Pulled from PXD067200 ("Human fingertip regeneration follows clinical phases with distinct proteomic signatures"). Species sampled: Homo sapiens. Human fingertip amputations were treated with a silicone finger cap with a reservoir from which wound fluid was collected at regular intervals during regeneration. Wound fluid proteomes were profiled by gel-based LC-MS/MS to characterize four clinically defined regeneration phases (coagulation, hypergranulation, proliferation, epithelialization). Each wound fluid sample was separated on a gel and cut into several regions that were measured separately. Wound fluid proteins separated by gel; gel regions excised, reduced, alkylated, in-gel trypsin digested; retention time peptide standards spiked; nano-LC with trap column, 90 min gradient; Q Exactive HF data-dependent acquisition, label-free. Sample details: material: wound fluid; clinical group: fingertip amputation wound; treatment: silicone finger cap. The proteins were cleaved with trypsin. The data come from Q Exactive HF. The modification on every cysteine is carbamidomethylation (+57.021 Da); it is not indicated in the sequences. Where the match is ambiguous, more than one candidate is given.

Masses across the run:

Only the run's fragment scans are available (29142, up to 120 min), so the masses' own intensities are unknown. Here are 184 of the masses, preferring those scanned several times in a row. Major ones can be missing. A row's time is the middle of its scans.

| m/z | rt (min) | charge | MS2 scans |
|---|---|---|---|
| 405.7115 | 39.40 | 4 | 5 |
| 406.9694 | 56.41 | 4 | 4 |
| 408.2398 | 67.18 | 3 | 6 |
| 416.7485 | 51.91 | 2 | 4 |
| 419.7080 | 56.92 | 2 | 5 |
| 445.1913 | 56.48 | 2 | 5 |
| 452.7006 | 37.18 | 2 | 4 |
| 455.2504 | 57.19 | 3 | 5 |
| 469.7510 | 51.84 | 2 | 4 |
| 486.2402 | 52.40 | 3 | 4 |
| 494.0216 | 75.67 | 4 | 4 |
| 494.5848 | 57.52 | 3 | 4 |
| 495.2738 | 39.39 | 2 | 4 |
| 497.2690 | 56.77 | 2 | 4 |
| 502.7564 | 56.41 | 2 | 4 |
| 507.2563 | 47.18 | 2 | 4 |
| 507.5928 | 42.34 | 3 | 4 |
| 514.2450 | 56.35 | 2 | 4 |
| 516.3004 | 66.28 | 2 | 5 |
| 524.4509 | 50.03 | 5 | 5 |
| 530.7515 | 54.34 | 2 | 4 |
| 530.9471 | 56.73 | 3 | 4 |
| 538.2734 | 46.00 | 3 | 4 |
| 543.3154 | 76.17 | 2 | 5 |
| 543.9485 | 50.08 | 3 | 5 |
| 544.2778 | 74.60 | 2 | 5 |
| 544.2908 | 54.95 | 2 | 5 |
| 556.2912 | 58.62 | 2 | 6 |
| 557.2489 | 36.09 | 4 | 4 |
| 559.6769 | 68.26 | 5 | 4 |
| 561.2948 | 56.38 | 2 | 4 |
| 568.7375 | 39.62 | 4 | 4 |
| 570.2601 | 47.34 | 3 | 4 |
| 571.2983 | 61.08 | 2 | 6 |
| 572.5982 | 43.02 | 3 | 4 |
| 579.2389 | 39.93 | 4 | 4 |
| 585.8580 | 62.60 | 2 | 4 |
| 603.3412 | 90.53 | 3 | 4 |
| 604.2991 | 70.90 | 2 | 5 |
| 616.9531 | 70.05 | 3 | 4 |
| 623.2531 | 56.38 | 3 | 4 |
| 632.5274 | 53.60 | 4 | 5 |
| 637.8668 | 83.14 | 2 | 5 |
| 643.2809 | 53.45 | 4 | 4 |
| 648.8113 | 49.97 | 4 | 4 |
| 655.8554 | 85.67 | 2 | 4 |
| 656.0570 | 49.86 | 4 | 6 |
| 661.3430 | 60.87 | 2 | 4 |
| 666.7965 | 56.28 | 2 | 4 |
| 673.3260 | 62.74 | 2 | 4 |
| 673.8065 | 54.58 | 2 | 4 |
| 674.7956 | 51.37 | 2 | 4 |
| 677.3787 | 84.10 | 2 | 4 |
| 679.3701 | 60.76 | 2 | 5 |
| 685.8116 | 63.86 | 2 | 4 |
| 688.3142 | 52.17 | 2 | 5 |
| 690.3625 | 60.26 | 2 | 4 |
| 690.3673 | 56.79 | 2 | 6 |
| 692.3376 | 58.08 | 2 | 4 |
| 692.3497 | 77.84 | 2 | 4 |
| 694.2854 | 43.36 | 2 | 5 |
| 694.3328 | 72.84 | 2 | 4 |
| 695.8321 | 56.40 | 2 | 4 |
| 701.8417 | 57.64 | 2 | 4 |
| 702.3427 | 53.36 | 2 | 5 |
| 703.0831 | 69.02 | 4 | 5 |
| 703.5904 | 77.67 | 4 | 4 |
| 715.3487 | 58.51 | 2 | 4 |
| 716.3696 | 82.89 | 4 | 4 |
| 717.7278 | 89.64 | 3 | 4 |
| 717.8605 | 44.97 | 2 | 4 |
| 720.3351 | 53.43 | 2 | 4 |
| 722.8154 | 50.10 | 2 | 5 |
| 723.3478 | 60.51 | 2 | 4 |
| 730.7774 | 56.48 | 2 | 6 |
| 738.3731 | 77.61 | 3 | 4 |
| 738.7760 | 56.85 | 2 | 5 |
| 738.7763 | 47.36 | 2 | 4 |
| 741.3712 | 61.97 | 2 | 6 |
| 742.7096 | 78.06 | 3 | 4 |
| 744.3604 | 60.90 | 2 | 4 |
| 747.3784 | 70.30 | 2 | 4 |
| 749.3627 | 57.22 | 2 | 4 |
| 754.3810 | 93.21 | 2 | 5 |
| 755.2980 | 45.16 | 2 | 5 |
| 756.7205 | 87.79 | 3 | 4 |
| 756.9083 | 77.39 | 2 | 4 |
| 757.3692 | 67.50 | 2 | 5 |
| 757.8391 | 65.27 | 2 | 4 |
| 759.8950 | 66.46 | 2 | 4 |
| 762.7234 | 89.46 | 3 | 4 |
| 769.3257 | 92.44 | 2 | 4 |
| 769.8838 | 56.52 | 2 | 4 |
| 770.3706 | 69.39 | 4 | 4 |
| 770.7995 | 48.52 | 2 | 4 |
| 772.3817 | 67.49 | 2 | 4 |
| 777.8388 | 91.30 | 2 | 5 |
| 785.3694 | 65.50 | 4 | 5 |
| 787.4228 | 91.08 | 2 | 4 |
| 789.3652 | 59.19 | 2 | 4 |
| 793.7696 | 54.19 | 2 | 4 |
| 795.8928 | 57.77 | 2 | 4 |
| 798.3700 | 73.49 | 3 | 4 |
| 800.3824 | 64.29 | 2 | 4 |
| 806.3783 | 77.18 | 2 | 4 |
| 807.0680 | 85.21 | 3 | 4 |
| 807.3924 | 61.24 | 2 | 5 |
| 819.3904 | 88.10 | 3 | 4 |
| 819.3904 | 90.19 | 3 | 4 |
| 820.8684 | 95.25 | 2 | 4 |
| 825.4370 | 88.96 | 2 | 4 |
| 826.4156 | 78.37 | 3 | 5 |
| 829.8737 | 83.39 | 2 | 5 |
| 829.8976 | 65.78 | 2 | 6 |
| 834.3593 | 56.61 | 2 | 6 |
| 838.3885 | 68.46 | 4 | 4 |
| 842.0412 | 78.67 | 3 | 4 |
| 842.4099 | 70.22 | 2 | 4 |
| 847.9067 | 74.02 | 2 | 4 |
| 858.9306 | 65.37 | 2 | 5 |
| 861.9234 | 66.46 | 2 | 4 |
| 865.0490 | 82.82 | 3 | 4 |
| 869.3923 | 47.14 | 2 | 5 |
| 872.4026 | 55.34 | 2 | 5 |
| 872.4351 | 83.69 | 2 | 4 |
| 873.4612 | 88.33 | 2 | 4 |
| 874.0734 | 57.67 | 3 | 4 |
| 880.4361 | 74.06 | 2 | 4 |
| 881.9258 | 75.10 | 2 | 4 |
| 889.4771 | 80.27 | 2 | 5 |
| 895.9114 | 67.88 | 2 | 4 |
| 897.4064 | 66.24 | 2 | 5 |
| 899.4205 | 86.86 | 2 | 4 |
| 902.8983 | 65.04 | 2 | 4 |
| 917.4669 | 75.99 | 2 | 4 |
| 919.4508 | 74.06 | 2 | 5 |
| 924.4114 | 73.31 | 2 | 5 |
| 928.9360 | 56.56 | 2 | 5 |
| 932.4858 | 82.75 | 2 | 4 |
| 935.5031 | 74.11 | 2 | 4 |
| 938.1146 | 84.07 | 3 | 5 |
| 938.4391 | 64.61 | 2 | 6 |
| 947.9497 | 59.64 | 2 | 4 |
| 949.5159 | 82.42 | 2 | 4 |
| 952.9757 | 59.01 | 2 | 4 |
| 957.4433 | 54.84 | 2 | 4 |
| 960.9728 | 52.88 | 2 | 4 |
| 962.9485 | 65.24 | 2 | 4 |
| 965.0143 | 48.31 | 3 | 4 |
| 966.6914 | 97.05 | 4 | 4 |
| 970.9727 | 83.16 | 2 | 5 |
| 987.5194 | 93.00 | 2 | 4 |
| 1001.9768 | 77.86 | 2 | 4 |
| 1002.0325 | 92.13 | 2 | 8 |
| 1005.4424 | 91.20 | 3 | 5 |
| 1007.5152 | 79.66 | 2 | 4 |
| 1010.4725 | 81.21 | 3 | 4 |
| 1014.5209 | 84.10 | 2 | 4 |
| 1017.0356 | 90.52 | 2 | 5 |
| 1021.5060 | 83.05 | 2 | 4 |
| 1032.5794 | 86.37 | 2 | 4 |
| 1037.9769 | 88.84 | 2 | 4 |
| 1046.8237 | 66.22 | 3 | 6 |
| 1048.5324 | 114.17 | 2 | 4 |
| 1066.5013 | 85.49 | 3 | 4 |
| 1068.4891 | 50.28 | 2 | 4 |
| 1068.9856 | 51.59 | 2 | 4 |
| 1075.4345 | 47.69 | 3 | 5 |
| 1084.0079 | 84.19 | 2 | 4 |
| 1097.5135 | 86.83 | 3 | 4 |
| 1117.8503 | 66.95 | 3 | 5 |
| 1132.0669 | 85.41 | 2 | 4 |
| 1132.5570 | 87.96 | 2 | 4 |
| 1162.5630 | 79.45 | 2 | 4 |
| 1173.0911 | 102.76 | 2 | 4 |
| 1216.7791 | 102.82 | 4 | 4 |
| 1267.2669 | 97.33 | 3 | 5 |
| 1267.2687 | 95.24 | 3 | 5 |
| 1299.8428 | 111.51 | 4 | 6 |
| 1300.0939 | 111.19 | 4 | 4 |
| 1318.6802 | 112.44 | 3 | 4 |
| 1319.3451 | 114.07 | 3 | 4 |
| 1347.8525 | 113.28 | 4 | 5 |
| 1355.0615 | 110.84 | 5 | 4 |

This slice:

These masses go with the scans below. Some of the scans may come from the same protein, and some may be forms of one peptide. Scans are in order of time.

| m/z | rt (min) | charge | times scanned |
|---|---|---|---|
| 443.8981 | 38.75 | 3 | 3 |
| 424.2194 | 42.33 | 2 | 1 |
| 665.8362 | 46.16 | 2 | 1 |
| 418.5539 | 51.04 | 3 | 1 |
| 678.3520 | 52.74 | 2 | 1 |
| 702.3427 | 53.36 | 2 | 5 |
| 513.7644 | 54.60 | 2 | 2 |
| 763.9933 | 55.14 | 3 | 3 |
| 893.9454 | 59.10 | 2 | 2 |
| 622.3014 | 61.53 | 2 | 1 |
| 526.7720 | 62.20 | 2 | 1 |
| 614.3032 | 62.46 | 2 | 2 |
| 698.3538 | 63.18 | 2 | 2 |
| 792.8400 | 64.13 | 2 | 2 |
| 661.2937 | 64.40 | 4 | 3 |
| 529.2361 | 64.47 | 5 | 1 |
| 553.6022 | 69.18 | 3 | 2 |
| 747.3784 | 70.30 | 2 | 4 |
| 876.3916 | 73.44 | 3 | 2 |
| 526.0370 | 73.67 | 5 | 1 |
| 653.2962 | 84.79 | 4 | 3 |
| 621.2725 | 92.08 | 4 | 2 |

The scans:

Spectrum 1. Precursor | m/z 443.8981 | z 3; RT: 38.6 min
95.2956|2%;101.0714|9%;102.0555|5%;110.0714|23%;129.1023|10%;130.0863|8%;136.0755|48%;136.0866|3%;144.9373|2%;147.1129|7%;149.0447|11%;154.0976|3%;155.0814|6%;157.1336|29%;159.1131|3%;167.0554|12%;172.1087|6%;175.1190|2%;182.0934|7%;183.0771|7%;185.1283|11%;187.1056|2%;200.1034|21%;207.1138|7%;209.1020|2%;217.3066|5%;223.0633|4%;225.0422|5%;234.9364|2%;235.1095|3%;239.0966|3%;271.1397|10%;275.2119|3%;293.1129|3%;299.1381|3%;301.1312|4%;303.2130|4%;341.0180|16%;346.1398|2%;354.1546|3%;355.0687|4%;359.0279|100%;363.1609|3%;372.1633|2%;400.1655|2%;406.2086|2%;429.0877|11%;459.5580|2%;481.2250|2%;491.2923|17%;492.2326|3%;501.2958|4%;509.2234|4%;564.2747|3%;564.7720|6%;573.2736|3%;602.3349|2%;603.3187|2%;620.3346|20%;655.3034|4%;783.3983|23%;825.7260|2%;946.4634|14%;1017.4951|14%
Peaks accounted for:
136.0755,immonium Y
157.1336,a2
783.3983,y6
620.3346,y5
491.2923,y4
946.4634,y7
1017.4951,y8
185.1283,b2
129.1023,y1-18
271.1397,internal AQA
101.0714,immonium Q
130.0863,y1-17
147.1129,y1
564.7720,y9-17^2+
102.0555,immonium E
303.2130,y2
564.2747,y9-18^2+
573.2736,y9^2+
Sequences that fit:
* LAQAYYESTRK | high, 99%
Protein: Filaggrin (FLG, P20930)

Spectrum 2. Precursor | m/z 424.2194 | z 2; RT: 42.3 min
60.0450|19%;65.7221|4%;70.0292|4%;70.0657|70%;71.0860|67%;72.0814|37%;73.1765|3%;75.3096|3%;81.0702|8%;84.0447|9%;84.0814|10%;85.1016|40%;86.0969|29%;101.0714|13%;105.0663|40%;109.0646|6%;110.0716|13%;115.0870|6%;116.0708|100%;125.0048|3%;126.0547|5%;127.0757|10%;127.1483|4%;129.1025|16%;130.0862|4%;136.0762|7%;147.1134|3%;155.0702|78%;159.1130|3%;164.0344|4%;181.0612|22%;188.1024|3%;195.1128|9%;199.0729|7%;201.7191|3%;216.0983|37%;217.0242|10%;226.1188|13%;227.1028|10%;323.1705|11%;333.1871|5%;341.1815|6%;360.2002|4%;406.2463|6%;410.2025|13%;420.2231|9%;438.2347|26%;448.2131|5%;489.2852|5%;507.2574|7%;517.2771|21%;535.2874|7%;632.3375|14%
Peaks accounted for:
116.0708,y1
70.0657,immonium P
216.0983,b2
438.2347,y4
517.2771,internal PPPPQ
60.0450,a1
632.3375,y6
226.1188,y2-18
101.0714,immonium Q
410.2025,b4
323.1705,y3-18
227.1028,y2-17
84.0447,immonium Q-17
420.2231,y4-18
535.2874,y5
507.2574,b5
199.0729,b2-17
341.1815,y3
188.1024,a2
Sequences that fit:
* SQPPPPQP | high, 99%
Protein: Collagen alpha-3(VI) chain (COL6A3, P12111)

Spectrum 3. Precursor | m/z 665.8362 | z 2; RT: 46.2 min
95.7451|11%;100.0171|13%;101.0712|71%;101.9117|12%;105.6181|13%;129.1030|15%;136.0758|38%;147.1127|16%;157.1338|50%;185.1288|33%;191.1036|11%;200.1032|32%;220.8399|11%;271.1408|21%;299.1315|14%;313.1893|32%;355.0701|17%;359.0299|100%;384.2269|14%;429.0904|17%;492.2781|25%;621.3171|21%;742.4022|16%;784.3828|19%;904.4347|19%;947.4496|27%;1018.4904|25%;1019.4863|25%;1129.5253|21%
Compared with scan 1, this peptide measures about 0.99 Da heavier. Recurring here: scan 1's b2 and y1. Moved by the same mass: that scan's y4 to 492.2781, y5 to 621.3171, y6 to 784.3828, y7 to 947.4496, y8 to 1018.4904.
Peaks accounted for:
101.0712,immonium Q
157.1338,a2
136.0758,immonium Y
185.1288,b2
313.1893,b3
200.1032,internal AQ
947.4496,y7
1019.4863,y8 isotope
492.2781,y4
1018.4904,y8
1129.5253,y9-17
621.3171,y5
271.1408,internal AQA
784.3828,y6
147.1127,y1
129.1030,y1-18
384.2269,b4
Sequences that fit:
* LAQAYYESTR[Deamidated]K | fairly high, 90%
Protein: Filaggrin (FLG, P20930)

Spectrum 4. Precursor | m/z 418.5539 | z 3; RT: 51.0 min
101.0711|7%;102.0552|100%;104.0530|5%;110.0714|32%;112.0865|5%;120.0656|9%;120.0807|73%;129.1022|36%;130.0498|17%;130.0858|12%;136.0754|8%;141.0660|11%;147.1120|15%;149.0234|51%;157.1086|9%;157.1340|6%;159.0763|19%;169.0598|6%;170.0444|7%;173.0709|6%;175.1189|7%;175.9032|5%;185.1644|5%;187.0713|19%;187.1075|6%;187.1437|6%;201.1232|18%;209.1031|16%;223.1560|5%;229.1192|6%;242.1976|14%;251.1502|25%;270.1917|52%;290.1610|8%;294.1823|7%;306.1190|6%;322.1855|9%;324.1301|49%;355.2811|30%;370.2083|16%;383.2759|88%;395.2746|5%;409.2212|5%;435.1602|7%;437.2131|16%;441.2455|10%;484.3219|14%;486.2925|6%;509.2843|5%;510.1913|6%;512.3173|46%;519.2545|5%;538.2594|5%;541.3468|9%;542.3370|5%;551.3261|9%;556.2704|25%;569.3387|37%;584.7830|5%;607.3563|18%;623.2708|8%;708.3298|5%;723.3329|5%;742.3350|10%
Peaks accounted for:
102.0552,y1-18
383.2759,b3
270.1917,b2
324.1301,internal DAH
512.3173,b4
569.3387,b5
110.0714,immonium H
355.2811,a3
251.1502,internal HL
556.2704,y5
159.0763,internal EG-28
187.0713,internal EG
209.1031,internal AH
370.2083,y3
437.2131,internal DAHL
242.1976,a2
484.3219,a4
742.3350,y7
441.2455,y4
551.3261,b5-18
120.0656,y1
322.1855,internal AHL
541.3468,a5
169.0598,internal EG-18
223.1560,internal HL-28
112.0865,immonium R-17
538.2594,y5-18
Sequences that fit:
* RLLEGEDAHLT | high, 99%
Protein: Keratin, type I cytoskeletal 17 (KRT17, Q04695) (or a close relative)

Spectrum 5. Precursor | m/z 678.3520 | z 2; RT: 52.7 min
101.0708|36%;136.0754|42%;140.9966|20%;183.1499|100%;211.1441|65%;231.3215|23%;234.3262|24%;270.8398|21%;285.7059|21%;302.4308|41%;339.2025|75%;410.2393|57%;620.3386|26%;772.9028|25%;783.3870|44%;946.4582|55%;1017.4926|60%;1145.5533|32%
Against scan 1, this peptide measures about 26.02 Da heavier. Shared peaks include scan 1's y5, y6, y7 and y8. Moved by the same mass: scan 1's b2 to 211.1441.
Peaks accounted for:
183.1499,a2
339.2025,b3
211.1441,b2
1017.4926,y8
410.2393,b4
946.4582,y7
783.3870,y6
136.0754,immonium Y
101.0708,immonium Q
1145.5533,y9
620.3386,y5
Sequences that fit:
* [Delta:H(2)C(2)]-LAQAYYESTRK | fairly high, 90%
Protein: Filaggrin (FLG, P20930)

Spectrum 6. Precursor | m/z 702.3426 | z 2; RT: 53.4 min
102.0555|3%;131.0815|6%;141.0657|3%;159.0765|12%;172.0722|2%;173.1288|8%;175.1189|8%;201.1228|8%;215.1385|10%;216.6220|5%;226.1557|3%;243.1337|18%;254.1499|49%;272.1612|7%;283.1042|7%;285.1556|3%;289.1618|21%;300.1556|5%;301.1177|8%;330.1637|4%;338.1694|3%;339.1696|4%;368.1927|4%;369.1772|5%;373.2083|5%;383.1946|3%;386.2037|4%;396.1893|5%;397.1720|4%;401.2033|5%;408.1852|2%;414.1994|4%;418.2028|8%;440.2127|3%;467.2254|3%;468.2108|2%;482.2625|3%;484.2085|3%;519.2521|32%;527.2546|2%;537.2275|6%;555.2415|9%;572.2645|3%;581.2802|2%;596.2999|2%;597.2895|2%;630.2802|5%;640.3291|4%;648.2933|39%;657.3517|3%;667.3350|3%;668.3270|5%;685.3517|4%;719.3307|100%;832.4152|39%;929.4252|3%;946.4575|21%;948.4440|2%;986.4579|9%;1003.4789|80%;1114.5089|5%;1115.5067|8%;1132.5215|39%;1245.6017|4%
Peaks accounted for:
719.3307,y6
1003.4789,y9
254.1499,b3-18
648.2933,y5
1132.5215,y10
832.4152,y7
519.2521,y4
946.4575,y8
289.1618,y2
243.1337,internal LE
159.0765,b2
215.1385,internal LE-28
555.2415,b6-17
986.4579,y9-17
175.1189,y1
201.1228,internal SL
173.1288,internal SL-28
418.2028,y3
272.1612,b3
131.0815,a2
401.2033,b4
1114.5089,y10-18
373.2083,a4
668.3270,b7-17
630.2802,y5-18
300.1556,internal LEG
414.1994,internal LEGN
1245.6017,y11
685.3517,b7
330.1637,internal SLE
440.2127,b5-18
141.0657,b2-18
667.3350,b7-18
285.1556,internal GNL
572.2645,b6
102.0555,immonium E
383.1946,b4-18
657.3517,a7
929.4252,y8-17
172.0722,internal GN
Sequences that fit:
* ASLEGNLAETENR | high, 99%
Protein: Keratin, type I cytoskeletal 17 (KRT17, Q04695) (or a close relative)

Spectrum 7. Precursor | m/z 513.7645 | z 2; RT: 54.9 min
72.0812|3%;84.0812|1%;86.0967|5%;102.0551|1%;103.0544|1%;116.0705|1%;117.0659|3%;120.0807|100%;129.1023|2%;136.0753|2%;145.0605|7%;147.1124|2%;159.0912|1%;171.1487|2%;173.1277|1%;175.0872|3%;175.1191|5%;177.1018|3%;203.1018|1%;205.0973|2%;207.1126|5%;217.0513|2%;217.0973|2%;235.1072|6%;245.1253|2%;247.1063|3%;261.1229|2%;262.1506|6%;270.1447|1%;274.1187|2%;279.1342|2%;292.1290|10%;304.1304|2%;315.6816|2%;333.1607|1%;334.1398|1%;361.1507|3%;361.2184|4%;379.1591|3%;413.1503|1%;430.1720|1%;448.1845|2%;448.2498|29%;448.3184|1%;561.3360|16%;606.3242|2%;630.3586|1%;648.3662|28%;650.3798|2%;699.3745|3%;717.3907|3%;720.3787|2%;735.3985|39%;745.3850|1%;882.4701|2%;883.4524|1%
Peaks accounted for:
120.0807,immonium F
735.3985,y7
448.2498,y4
648.3662,y6
561.3360,y5
292.1290,b3
145.0605,b2
235.1072,internal FS
262.1506,y2
175.1191,y1
207.1126,internal FS-28
86.0967,immonium L/I
361.2184,y3
379.1591,b4
117.0659,a2
177.1018,internal GF-28
361.1507,b4-18
717.3907,y7-18
72.0812,immonium V
217.0973,internal FS-18
882.4701,y8
274.1187,b3-18
245.1253,y2-17
448.1845,b5-18
315.6816,y6-18^2+
205.0973,internal GF
630.3586,y6-18
Sequences that fit:
* SGFSSISVSR | high, 99%
Protein: Keratin, type II cytoskeletal 6B (KRT6B, P04259) (or a close relative)

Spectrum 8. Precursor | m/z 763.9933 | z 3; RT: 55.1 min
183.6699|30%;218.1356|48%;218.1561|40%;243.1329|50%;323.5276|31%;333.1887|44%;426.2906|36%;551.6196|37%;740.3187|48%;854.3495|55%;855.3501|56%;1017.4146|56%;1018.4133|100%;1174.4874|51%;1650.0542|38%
Peaks accounted for:
1018.4133,y8
855.3501,y7
1174.4874,y10
243.1329,b2
740.3187,y6
333.1887,y3
Sequences that fit:
* LEEKEDNEEGVYDYEN[Deamidated]TGR | fairly high, 90%
Protein: Filaggrin (FLG, P20930)

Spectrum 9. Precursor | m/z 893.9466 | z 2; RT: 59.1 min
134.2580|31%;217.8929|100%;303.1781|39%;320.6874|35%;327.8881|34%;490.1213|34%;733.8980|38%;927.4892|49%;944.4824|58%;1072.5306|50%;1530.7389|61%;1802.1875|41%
Peaks accounted for:
1530.7389,y14
944.4824,y9
1072.5306,y10
303.1781,y2
Sequences that fit:
* KQCANLQAAIADAEQR | fairly high, 90%
Protein: Keratin, type II cytoskeletal 6A (KRT6A, P02538) (or a close relative)

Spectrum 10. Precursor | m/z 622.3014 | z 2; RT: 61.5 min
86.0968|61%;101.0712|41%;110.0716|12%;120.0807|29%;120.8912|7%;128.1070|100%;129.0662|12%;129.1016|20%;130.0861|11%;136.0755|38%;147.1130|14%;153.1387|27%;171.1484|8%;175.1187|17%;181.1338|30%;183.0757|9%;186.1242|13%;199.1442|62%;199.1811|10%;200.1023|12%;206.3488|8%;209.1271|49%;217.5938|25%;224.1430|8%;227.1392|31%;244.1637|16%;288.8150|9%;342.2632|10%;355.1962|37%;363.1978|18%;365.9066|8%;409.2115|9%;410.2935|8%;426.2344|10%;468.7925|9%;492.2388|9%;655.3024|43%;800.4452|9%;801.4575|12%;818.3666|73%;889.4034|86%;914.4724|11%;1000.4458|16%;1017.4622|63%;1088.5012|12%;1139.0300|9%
Peaks accounted for:
128.1070,a1
889.4034,y7
818.3666,y6
1017.4622,y8
199.1442,a2
86.0968,immonium L/I
209.1271,b2-18
655.3024,y5
101.0712,immonium Q
136.0755,immonium Y
355.1962,b3
227.1392,b2
363.1978,y3
175.1187,y1
200.1023,internal AQ
1088.5012,y9
426.2344,b4
492.2388,y4
409.2115,b4-17
Sequences that fit:
* [Acetyl]-LAQAYYESTR | fairly high, 85%
Protein: Filaggrin (FLG, P20930)

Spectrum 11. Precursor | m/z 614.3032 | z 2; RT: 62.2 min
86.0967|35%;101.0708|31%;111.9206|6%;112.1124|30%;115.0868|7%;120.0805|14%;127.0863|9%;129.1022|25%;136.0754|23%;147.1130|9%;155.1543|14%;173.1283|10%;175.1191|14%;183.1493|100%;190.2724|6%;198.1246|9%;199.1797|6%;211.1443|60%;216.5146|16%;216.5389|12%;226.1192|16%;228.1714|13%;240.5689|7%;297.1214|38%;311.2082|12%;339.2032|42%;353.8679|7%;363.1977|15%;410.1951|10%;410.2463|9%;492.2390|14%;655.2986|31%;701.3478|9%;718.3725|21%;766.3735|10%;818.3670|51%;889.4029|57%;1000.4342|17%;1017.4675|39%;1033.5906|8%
Relative to scan 5, this peptide measures about 128.10 Da lighter. Recurring here: scan 5's b2, b3 and b4. Moved by the same mass: that scan's y5 to 492.2390 (y4 here), y6 to 655.2986 (y5 here), y7 to 818.3670 (y6 here), y8 to 889.4029 (y7 here), y9 to 1017.4675 (y8 here).
Peaks accounted for:
183.1493,a2
211.1443,b2
889.4029,y7
818.3670,y6
339.2032,b3
1017.4675,y8
86.0967,immonium L/I
101.0708,immonium Q
655.2986,y5
112.1124,a1
136.0754,immonium Y
1000.4342,y8-17
363.1977,y3
175.1191,y1
492.2390,y4
311.2082,a3
410.2463,b4
Sequences that fit:
* [Delta:H(2)C(2)]-LAQAYYESTR | fairly high, 85%
Protein: Filaggrin (FLG, P20930)

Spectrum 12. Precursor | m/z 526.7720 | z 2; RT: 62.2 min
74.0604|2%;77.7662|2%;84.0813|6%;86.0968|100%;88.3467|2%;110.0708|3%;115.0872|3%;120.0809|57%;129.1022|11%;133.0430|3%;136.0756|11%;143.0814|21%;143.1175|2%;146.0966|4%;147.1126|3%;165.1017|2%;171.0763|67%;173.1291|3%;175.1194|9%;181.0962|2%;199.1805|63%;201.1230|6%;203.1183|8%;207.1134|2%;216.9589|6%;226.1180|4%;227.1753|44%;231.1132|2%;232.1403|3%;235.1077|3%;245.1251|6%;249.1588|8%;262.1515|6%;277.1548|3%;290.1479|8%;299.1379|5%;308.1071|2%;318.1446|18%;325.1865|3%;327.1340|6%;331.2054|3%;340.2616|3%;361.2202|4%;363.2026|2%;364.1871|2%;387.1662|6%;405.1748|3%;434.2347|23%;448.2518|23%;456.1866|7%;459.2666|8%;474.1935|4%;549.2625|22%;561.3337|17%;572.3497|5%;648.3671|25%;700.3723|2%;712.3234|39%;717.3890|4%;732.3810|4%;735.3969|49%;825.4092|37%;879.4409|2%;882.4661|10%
Relative to scan 7, this peptide measures about 26.02 Da heavier. Shared peaks include that scan's y1, y2, y3, y4, y5, y6, y7 and y8. Moved by the same mass: scan 7's b2 to 171.0763, b3 to 318.1446, b4 to 405.1748.
Peaks accounted for:
86.0968,immonium L/I
171.0763,b2
120.0809,immonium F
735.3969,y7
648.3671,y6
448.2518,y4
143.0814,a2
318.1446,b3
561.3337,y5
882.4661,y8
175.1194,y1
290.1479,a3
262.1515,y2
387.1662,b4-18
201.1230,internal SI
245.1251,y2-17
474.1935,b5-18
717.3890,y7-18
361.2202,y3
405.1748,b4
235.1077,internal FS
173.1291,internal SI-28
207.1134,internal FS-28
Sequences that fit:
* [Delta:H(2)C(2)]-SGFSSISVSR | medium, 80%
Protein: Keratin, type II cytoskeletal 6B (KRT6B, P04259) (or a close relative), if the peptide is right

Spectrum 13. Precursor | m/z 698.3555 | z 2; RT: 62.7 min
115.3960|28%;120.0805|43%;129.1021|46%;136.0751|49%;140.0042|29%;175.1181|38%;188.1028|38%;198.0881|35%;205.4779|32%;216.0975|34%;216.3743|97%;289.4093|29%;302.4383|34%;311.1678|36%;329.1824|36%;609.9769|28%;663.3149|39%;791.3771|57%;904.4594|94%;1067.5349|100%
Peaks accounted for:
1067.5349,y8
904.4594,y7
791.3771,y6
136.0751,immonium Y
663.3149,y5
175.1181,y1
188.1028,a2
329.1824,b3
311.1678,b3-18
198.0881,b2-18
216.0975,b2
Sequences that fit:
* NTLYLQM[Oxidation]NNLR | high, 99%
Protein: Probable non-functional immunoglobulin heavy variable 3-38 (IGHV3-38, A0A0C4DH36)

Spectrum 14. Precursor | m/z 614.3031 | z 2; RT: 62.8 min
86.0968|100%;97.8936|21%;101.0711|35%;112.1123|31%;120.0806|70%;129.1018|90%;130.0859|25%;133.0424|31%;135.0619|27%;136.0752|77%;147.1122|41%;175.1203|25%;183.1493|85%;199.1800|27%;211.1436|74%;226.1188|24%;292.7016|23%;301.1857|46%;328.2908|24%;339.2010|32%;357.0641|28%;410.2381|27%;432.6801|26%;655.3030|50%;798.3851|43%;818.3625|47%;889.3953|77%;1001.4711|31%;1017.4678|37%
The same precursor as scan 11. Shared peaks include that scan's b2, b3, b4, y1, y5, y6, y7 and y8.
Peaks accounted for:
86.0968,immonium L/I
183.1493,a2
889.3953,y7
136.0752,immonium Y
211.1436,b2
655.3030,y5
818.3625,y6
1017.4678,y8
101.0711,immonium Q
339.2010,b3
112.1123,a1
410.2381,b4
175.1203,y1
Sequences that fit:
* [Delta:H(2)C(2)]-LAQAYYESTR | medium, 80%
Protein: Filaggrin (FLG, P20930), if the peptide is right

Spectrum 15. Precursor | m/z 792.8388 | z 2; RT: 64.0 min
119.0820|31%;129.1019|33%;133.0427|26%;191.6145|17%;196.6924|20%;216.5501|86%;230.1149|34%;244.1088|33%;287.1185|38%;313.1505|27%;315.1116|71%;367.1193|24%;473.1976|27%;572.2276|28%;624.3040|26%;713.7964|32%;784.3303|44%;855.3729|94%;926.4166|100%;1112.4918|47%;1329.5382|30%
Peaks accounted for:
926.4166,y8
855.3729,y7
315.1116,internal PGC
1112.4918,y9
784.3303,y6
713.7964,y12^2+
1329.5382,y11
572.2276,internal PGCWA
313.1505,b4
624.3040,y5
133.0427,immonium C(cam)
Sequences that fit:
* SAPGCWAACTNFSR | high, 99%
Protein: Proteolipid protein 2 (PLP2, Q04941)

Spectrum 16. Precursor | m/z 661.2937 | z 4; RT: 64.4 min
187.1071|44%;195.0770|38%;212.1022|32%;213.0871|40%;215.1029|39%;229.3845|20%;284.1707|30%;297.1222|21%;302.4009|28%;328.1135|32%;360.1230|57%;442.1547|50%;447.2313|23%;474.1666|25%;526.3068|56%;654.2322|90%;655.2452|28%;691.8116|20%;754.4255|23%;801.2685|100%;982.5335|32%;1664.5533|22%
Peaks accounted for:
801.2685,b7
654.2322,b6
360.1230,internal PDM[Oxidation]
526.3068,y4
442.1547,b4
187.1071,internal VD-28
213.0871,internal PD
215.1029,internal VD
195.0770,b2-17
982.5335,y8
328.1135,internal PDD
212.1022,b2
Sequences that fit:
* NPDDPDM[Oxidation]VDVFM[Oxidation]DHLDIDHNKK | fairly high, 90%
Protein: Filaggrin (FLG, P20930)

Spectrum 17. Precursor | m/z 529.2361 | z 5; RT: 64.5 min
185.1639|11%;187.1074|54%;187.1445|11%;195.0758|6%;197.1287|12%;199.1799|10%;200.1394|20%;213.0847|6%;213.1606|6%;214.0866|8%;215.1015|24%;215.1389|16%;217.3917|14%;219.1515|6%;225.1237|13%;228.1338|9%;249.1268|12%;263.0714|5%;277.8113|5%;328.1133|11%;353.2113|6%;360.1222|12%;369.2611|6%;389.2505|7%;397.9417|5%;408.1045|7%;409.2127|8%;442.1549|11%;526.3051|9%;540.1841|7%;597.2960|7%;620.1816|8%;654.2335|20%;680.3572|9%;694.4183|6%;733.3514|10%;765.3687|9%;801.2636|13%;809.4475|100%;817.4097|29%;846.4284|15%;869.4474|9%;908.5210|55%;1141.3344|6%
Same neutral mass as scan 16, in a different charge state and at about the same time. The peaks in common include that scan's b4, b6, b7 and y4.
Peaks accounted for:
654.2335,b6
801.2636,b7
442.1549,b4
869.4474,y7
526.3051,y4
389.2505,y3
195.0758,b2-17
Sequences that fit:
* NPDDPDM[Oxidation]VDVFM[Oxidation]DHLDIDHNKK | fairly high, 90%
Protein: Filaggrin (FLG, P20930)

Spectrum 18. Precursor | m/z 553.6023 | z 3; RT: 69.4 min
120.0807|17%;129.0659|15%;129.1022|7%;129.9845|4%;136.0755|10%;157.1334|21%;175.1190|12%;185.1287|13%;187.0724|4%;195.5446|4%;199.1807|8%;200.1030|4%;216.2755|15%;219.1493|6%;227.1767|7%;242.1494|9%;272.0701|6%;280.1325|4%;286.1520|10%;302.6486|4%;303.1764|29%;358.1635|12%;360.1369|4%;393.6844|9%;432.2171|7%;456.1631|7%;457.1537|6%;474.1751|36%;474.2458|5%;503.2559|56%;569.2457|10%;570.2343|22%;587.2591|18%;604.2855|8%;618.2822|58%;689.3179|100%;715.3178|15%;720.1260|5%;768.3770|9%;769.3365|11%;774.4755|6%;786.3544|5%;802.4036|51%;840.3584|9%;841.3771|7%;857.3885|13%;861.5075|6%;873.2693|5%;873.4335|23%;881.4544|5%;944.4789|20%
Peaks accounted for:
689.3179,y6
618.2822,y5
503.2559,y4
802.4036,y7
474.1751,b4
303.1764,y2
873.4335,y8
570.2343,b5-17
157.1334,internal AI-28
944.4789,y9
587.2591,b5
715.3178,b6
185.1287,internal AI
857.3885,b8
175.1190,y1
569.2457,b5-18
286.1520,y2-17
840.3584,b8-17
242.1494,internal LQ
456.1631,b4-18
432.2171,y3
272.0701,b2-17
457.1537,b4-17
786.3544,b7
200.1030,internal QA
187.0724,internal AD
360.1369,b3
Sequences that fit:
* QCANLQAAIADAEQR | high, 99%
Protein: Keratin, type II cytoskeletal 6A (KRT6A, P02538) (or a close relative)

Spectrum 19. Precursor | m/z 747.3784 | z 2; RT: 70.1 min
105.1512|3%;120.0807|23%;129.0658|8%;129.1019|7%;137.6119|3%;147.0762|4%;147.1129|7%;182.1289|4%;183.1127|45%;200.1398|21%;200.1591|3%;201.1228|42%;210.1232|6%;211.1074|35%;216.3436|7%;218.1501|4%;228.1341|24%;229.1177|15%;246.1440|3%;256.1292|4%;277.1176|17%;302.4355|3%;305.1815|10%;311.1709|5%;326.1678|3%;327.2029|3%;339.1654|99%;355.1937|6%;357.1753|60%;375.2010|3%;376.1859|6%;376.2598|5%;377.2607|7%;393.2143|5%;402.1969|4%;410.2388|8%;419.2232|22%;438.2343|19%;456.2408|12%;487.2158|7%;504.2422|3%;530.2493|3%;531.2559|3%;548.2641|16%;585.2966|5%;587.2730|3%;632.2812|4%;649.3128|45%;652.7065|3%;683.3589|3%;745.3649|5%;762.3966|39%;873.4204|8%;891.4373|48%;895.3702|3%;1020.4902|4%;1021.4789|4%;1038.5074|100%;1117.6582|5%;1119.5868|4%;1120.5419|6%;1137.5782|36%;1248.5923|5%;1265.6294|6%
Peaks accounted for:
1038.5074,y9
339.1654,b3-18
357.1753,b3
891.4373,y8
649.3128,y6
201.1228,a2
762.3966,y7
1137.5782,y10
211.1074,b2-18
228.1341,internal VQ
120.0807,immonium F
419.2232,y4
200.1398,y2-18
438.2343,b4-18
277.1176,internal FE
548.2641,y5
229.1177,b2
456.2408,b4
305.1815,y3
873.4204,y8-18
129.1019,y1-18
147.1129,y1
376.1859,internal VFE
1265.6294,y11
1120.5419,y10-17
745.3649,y7-17
1248.5923,y11-17
585.2966,b5-18
402.1969,y4-17
1021.4789,y9-17
1020.4902,y9-18
218.1501,y2
632.2812,y6-17
375.2010,internal QVF
504.2422,internal QVFE
327.2029,internal VQV
530.2493,y5-18
Sequences that fit:
* EVQVFEITENSAK | high, 99%
Protein: Collagen alpha-3(VI) chain (COL6A3, P12111)

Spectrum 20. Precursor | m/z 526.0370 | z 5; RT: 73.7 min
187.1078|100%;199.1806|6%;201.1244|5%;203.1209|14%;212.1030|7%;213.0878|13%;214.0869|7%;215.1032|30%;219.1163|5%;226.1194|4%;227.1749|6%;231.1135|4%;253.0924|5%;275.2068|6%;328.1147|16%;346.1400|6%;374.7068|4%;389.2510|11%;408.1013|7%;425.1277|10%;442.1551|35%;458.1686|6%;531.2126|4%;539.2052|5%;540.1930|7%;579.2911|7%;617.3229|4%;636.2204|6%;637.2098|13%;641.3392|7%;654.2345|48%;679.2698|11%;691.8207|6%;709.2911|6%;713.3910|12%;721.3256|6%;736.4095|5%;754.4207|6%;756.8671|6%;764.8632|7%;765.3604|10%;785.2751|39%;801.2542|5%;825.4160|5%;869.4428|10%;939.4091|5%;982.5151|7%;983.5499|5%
Against scan 17, the neutral mass is about 16.00 Da lighter. Shared peaks include scan 17's b4, b6, y3 and y7. Moved by the same mass: scan 17's b7 to 785.2751.
Peaks accounted for:
654.2345,b6
785.2751,b7
442.1551,b4
328.1147,internal PDD
637.2098,b6-17
389.2510,y3
425.1277,b4-17
765.3604,y12^2+ isotope
869.4428,y7
641.3392,y5
764.8632,y12^2+
540.1930,internal PDDPD
212.1030,b2
982.5151,y8
754.4207,y6
636.2204,b6-18
275.2068,y2
346.1400,internal DMV
539.2052,b5
736.4095,y6-18
Sequences that fit:
* NPDDPDMVDVFM[Oxidation]DHLDIDHNKK | fairly high, 95%
Protein: Filaggrin (FLG, P20930)

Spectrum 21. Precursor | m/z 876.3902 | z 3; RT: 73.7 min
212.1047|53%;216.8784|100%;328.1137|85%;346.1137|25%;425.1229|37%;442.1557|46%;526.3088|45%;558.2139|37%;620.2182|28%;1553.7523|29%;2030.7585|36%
Peaks accounted for:
328.1137,internal PDD
212.1047,b2
442.1557,b4
526.3088,y4
425.1229,b4-17
Sequences that fit:
* NPDDPDMVDVFM[Oxidation]DHLDIDHNKK selected as M+1 | very low, 30%
* NPDDPDM[Oxidation]VDVFMDHLDIDHNKK selected as M+1 | very low, 25%
The doubt is over which residue is modified.
Protein: Filaggrin (FLG, P20930), if the peptide is right

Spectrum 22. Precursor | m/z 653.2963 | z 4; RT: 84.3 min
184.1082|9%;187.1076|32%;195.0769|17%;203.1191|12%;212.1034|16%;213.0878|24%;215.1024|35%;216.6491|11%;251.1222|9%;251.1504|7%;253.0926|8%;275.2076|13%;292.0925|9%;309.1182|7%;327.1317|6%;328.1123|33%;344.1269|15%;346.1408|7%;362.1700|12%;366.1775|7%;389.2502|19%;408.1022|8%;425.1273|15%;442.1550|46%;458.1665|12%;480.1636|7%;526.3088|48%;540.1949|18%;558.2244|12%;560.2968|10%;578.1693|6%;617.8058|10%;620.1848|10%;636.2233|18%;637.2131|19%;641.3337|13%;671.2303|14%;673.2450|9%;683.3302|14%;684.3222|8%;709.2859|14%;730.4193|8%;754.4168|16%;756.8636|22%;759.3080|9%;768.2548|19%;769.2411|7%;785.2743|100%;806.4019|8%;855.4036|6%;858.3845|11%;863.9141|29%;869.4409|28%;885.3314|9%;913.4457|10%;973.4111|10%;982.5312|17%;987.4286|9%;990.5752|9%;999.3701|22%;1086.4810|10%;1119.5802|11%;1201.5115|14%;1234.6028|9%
Relative to scan 20, this peptide measures about 15.99 Da lighter. Recurring here: that scan's b4, b7, y2, y3, y5, y6, y7 and y8. Moved by the same mass, divided by the ion's charge: scan 20's y12^2+ to 756.8636.
Peaks accounted for:
785.2743,b7
526.3088,y4
442.1550,b4
215.1024,internal VD
328.1123,internal PDD
187.1076,internal VD-28
863.9141,y14^2+
869.4409,y7
213.0878,internal PD
999.3701,b9
756.8636,y12^2+
637.2131,b6-17
389.2502,y3
768.2548,b7-17
540.1949,internal PDDPD
636.2233,b6-18
195.0769,b2-17
982.5312,y8
754.4168,y6
212.1034,b2
344.1269,internal PDM
425.1273,b4-17
683.3302,y11^2+
671.2303,internal PDDPDM
275.2076,y2
641.3337,y5
558.2244,internal PDMVD
362.1700,internal DVF
1119.5802,y9
913.4457,y15^2+
560.2968,y9^2+
617.8058,y10^2+
184.1082,a2
1234.6028,y10
253.0926,internal DH
806.4019,y13^2+
366.1775,internal DHL
251.1504,internal HL
309.1182,b3-18
346.1408,internal DMV
327.1317,b3
855.4036,y14-17^2+
Sequences that fit:
* NPDDPDMVDVFMDHLDIDHNKK | high, 99%
Protein: Filaggrin (FLG, P20930)

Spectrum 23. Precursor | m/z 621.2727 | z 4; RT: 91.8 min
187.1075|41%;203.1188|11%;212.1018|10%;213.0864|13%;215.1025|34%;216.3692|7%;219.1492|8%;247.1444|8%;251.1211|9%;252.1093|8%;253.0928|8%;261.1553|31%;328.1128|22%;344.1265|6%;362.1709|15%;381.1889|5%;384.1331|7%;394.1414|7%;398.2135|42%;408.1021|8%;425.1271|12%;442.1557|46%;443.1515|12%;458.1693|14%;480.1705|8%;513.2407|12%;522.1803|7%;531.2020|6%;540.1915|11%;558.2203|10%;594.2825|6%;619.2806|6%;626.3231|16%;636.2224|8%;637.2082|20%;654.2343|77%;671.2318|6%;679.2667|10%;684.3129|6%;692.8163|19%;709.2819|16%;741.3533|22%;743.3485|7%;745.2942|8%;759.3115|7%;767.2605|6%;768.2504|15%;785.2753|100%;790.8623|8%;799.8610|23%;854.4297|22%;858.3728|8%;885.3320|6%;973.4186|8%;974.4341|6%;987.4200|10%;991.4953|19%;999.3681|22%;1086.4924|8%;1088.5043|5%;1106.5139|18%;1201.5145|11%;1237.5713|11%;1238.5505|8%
Compared with scan 22, this peptide measures about 128.09 Da lighter. Shared peaks include scan 22's b2, b4, b7 and b9. Moved by the same mass: that scan's y3 to 261.1553 (y2 here), y4 to 398.2135 (y3 here), y5 to 513.2407 (y4 here), y6 to 626.3231 (y5 here), y7 to 741.3533 (y6 here).
Peaks accounted for:
785.2753,b7
654.2343,b6
442.1557,b4
398.2135,y3
187.1075,internal VD-28
215.1025,internal VD
261.1553,y2
799.8610,y13^2+
328.1128,internal PDD
854.4297,y7
741.3533,y6
999.3681,b9
637.2082,b6-17
692.8163,y11^2+
991.4953,y8
1106.5139,y9
626.3231,y5
362.1709,y6-18^2+
768.2504,b7-17
213.0864,internal PD
425.1271,b4-17
513.2407,y4
1237.5713,y10
540.1915,internal PDDPD
212.1018,b2
558.2203,internal PDMVD
252.1093,internal HN
253.0928,internal DH
636.2224,b6-18
219.1492,internal VF-28
247.1444,internal VF
790.8623,y13-18^2+
394.1414,internal FMD
384.1331,internal MDH
522.1803,b5-17
767.2605,b7-18
619.2806,y10^2+
344.1265,internal PDM
671.2318,internal PDDPDM
531.2020,internal FMDH
1088.5043,y9-18
381.1889,y3-17
Sequences that fit:
* NPDDPDMVDVFMDHLDIDHNK | high, 98%
Protein: Filaggrin (FLG, P20930)

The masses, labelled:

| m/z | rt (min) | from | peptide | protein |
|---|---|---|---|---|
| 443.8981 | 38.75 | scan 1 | LAQAYYESTRK | FLG |
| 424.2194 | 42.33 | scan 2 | SQPPPPQP | COL6A3 |
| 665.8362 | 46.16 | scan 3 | LAQAYYESTR[Deamidated]K | FLG |
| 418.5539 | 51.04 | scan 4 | RLLEGEDAHLT | KRT17 (or a close relative) |
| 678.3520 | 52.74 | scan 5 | [Delta:H(2)C(2)]-LAQAYYESTRK | FLG |
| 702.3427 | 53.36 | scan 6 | ASLEGNLAETENR | KRT17 (or a close relative) |
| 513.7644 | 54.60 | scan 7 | SGFSSISVSR | KRT6B (or a close relative) |
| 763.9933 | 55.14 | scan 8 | LEEKEDNEEGVYDYEN[Deamidated]TGR | FLG |
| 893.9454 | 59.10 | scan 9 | KQCANLQAAIADAEQR | KRT6A (or a close relative) |
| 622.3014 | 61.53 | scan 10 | [Acetyl]-LAQAYYESTR | FLG |
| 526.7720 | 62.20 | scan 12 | [Delta:H(2)C(2)]-SGFSSISVSR (uncertain) | KRT6B (or a close relative), if the peptide is right |
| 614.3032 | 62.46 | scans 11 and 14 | [Delta:H(2)C(2)]-LAQAYYESTR | FLG |
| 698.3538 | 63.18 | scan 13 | NTLYLQM[Oxidation]NNLR | IGHV3-38 |
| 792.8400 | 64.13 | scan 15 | SAPGCWAACTNFSR | PLP2 |
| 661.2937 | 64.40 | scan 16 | NPDDPDM[Oxidation]VDVFM[Oxidation]DHLDIDHNKK | FLG |
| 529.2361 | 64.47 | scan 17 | NPDDPDM[Oxidation]VDVFM[Oxidation]DHLDIDHNKK | FLG |
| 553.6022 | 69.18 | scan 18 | QCANLQAAIADAEQR | KRT6A (or a close relative) |
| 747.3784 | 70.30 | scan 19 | EVQVFEITENSAK | COL6A3 |
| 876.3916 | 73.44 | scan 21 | NPDDPDMVDVFM[Oxidation]DHLDIDHNKK selected as M+1 (only a guess) | FLG, if the peptide is right |
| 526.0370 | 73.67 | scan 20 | NPDDPDMVDVFM[Oxidation]DHLDIDHNKK | FLG |
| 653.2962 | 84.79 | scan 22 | NPDDPDMVDVFMDHLDIDHNKK | FLG |
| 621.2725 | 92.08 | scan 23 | NPDDPDMVDVFMDHLDIDHNK | FLG |

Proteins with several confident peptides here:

- Scans 1, 3, 5, 8, 10, 11, 16, 17, 20, 22 and 23: 5 peptides of Filaggrin (FLG, P20930). These scans cover residues 47-68, 81-91 and 204-222 of its 4061 residues. Scans 14 and 21 may belong here too.
- Scans 2 and 19: 2 peptides of Collagen alpha-3(VI) chain (COL6A3, P12111). These scans cover residues 2994-3006 and 3079-3086 of its 3177 residues.
- Scans 4 and 6: 2 peptides of Keratin, type I cytoskeletal 17 (KRT17, Q04695). These scans cover residues 322-334 and 386-396 of its 432 residues.
- Scans 9 and 18: 2 peptides of Keratin, type II cytoskeletal 6A (KRT6A, P02538). These scans cover residues 400-415 of its 564 residues. Each could also come from a close relative.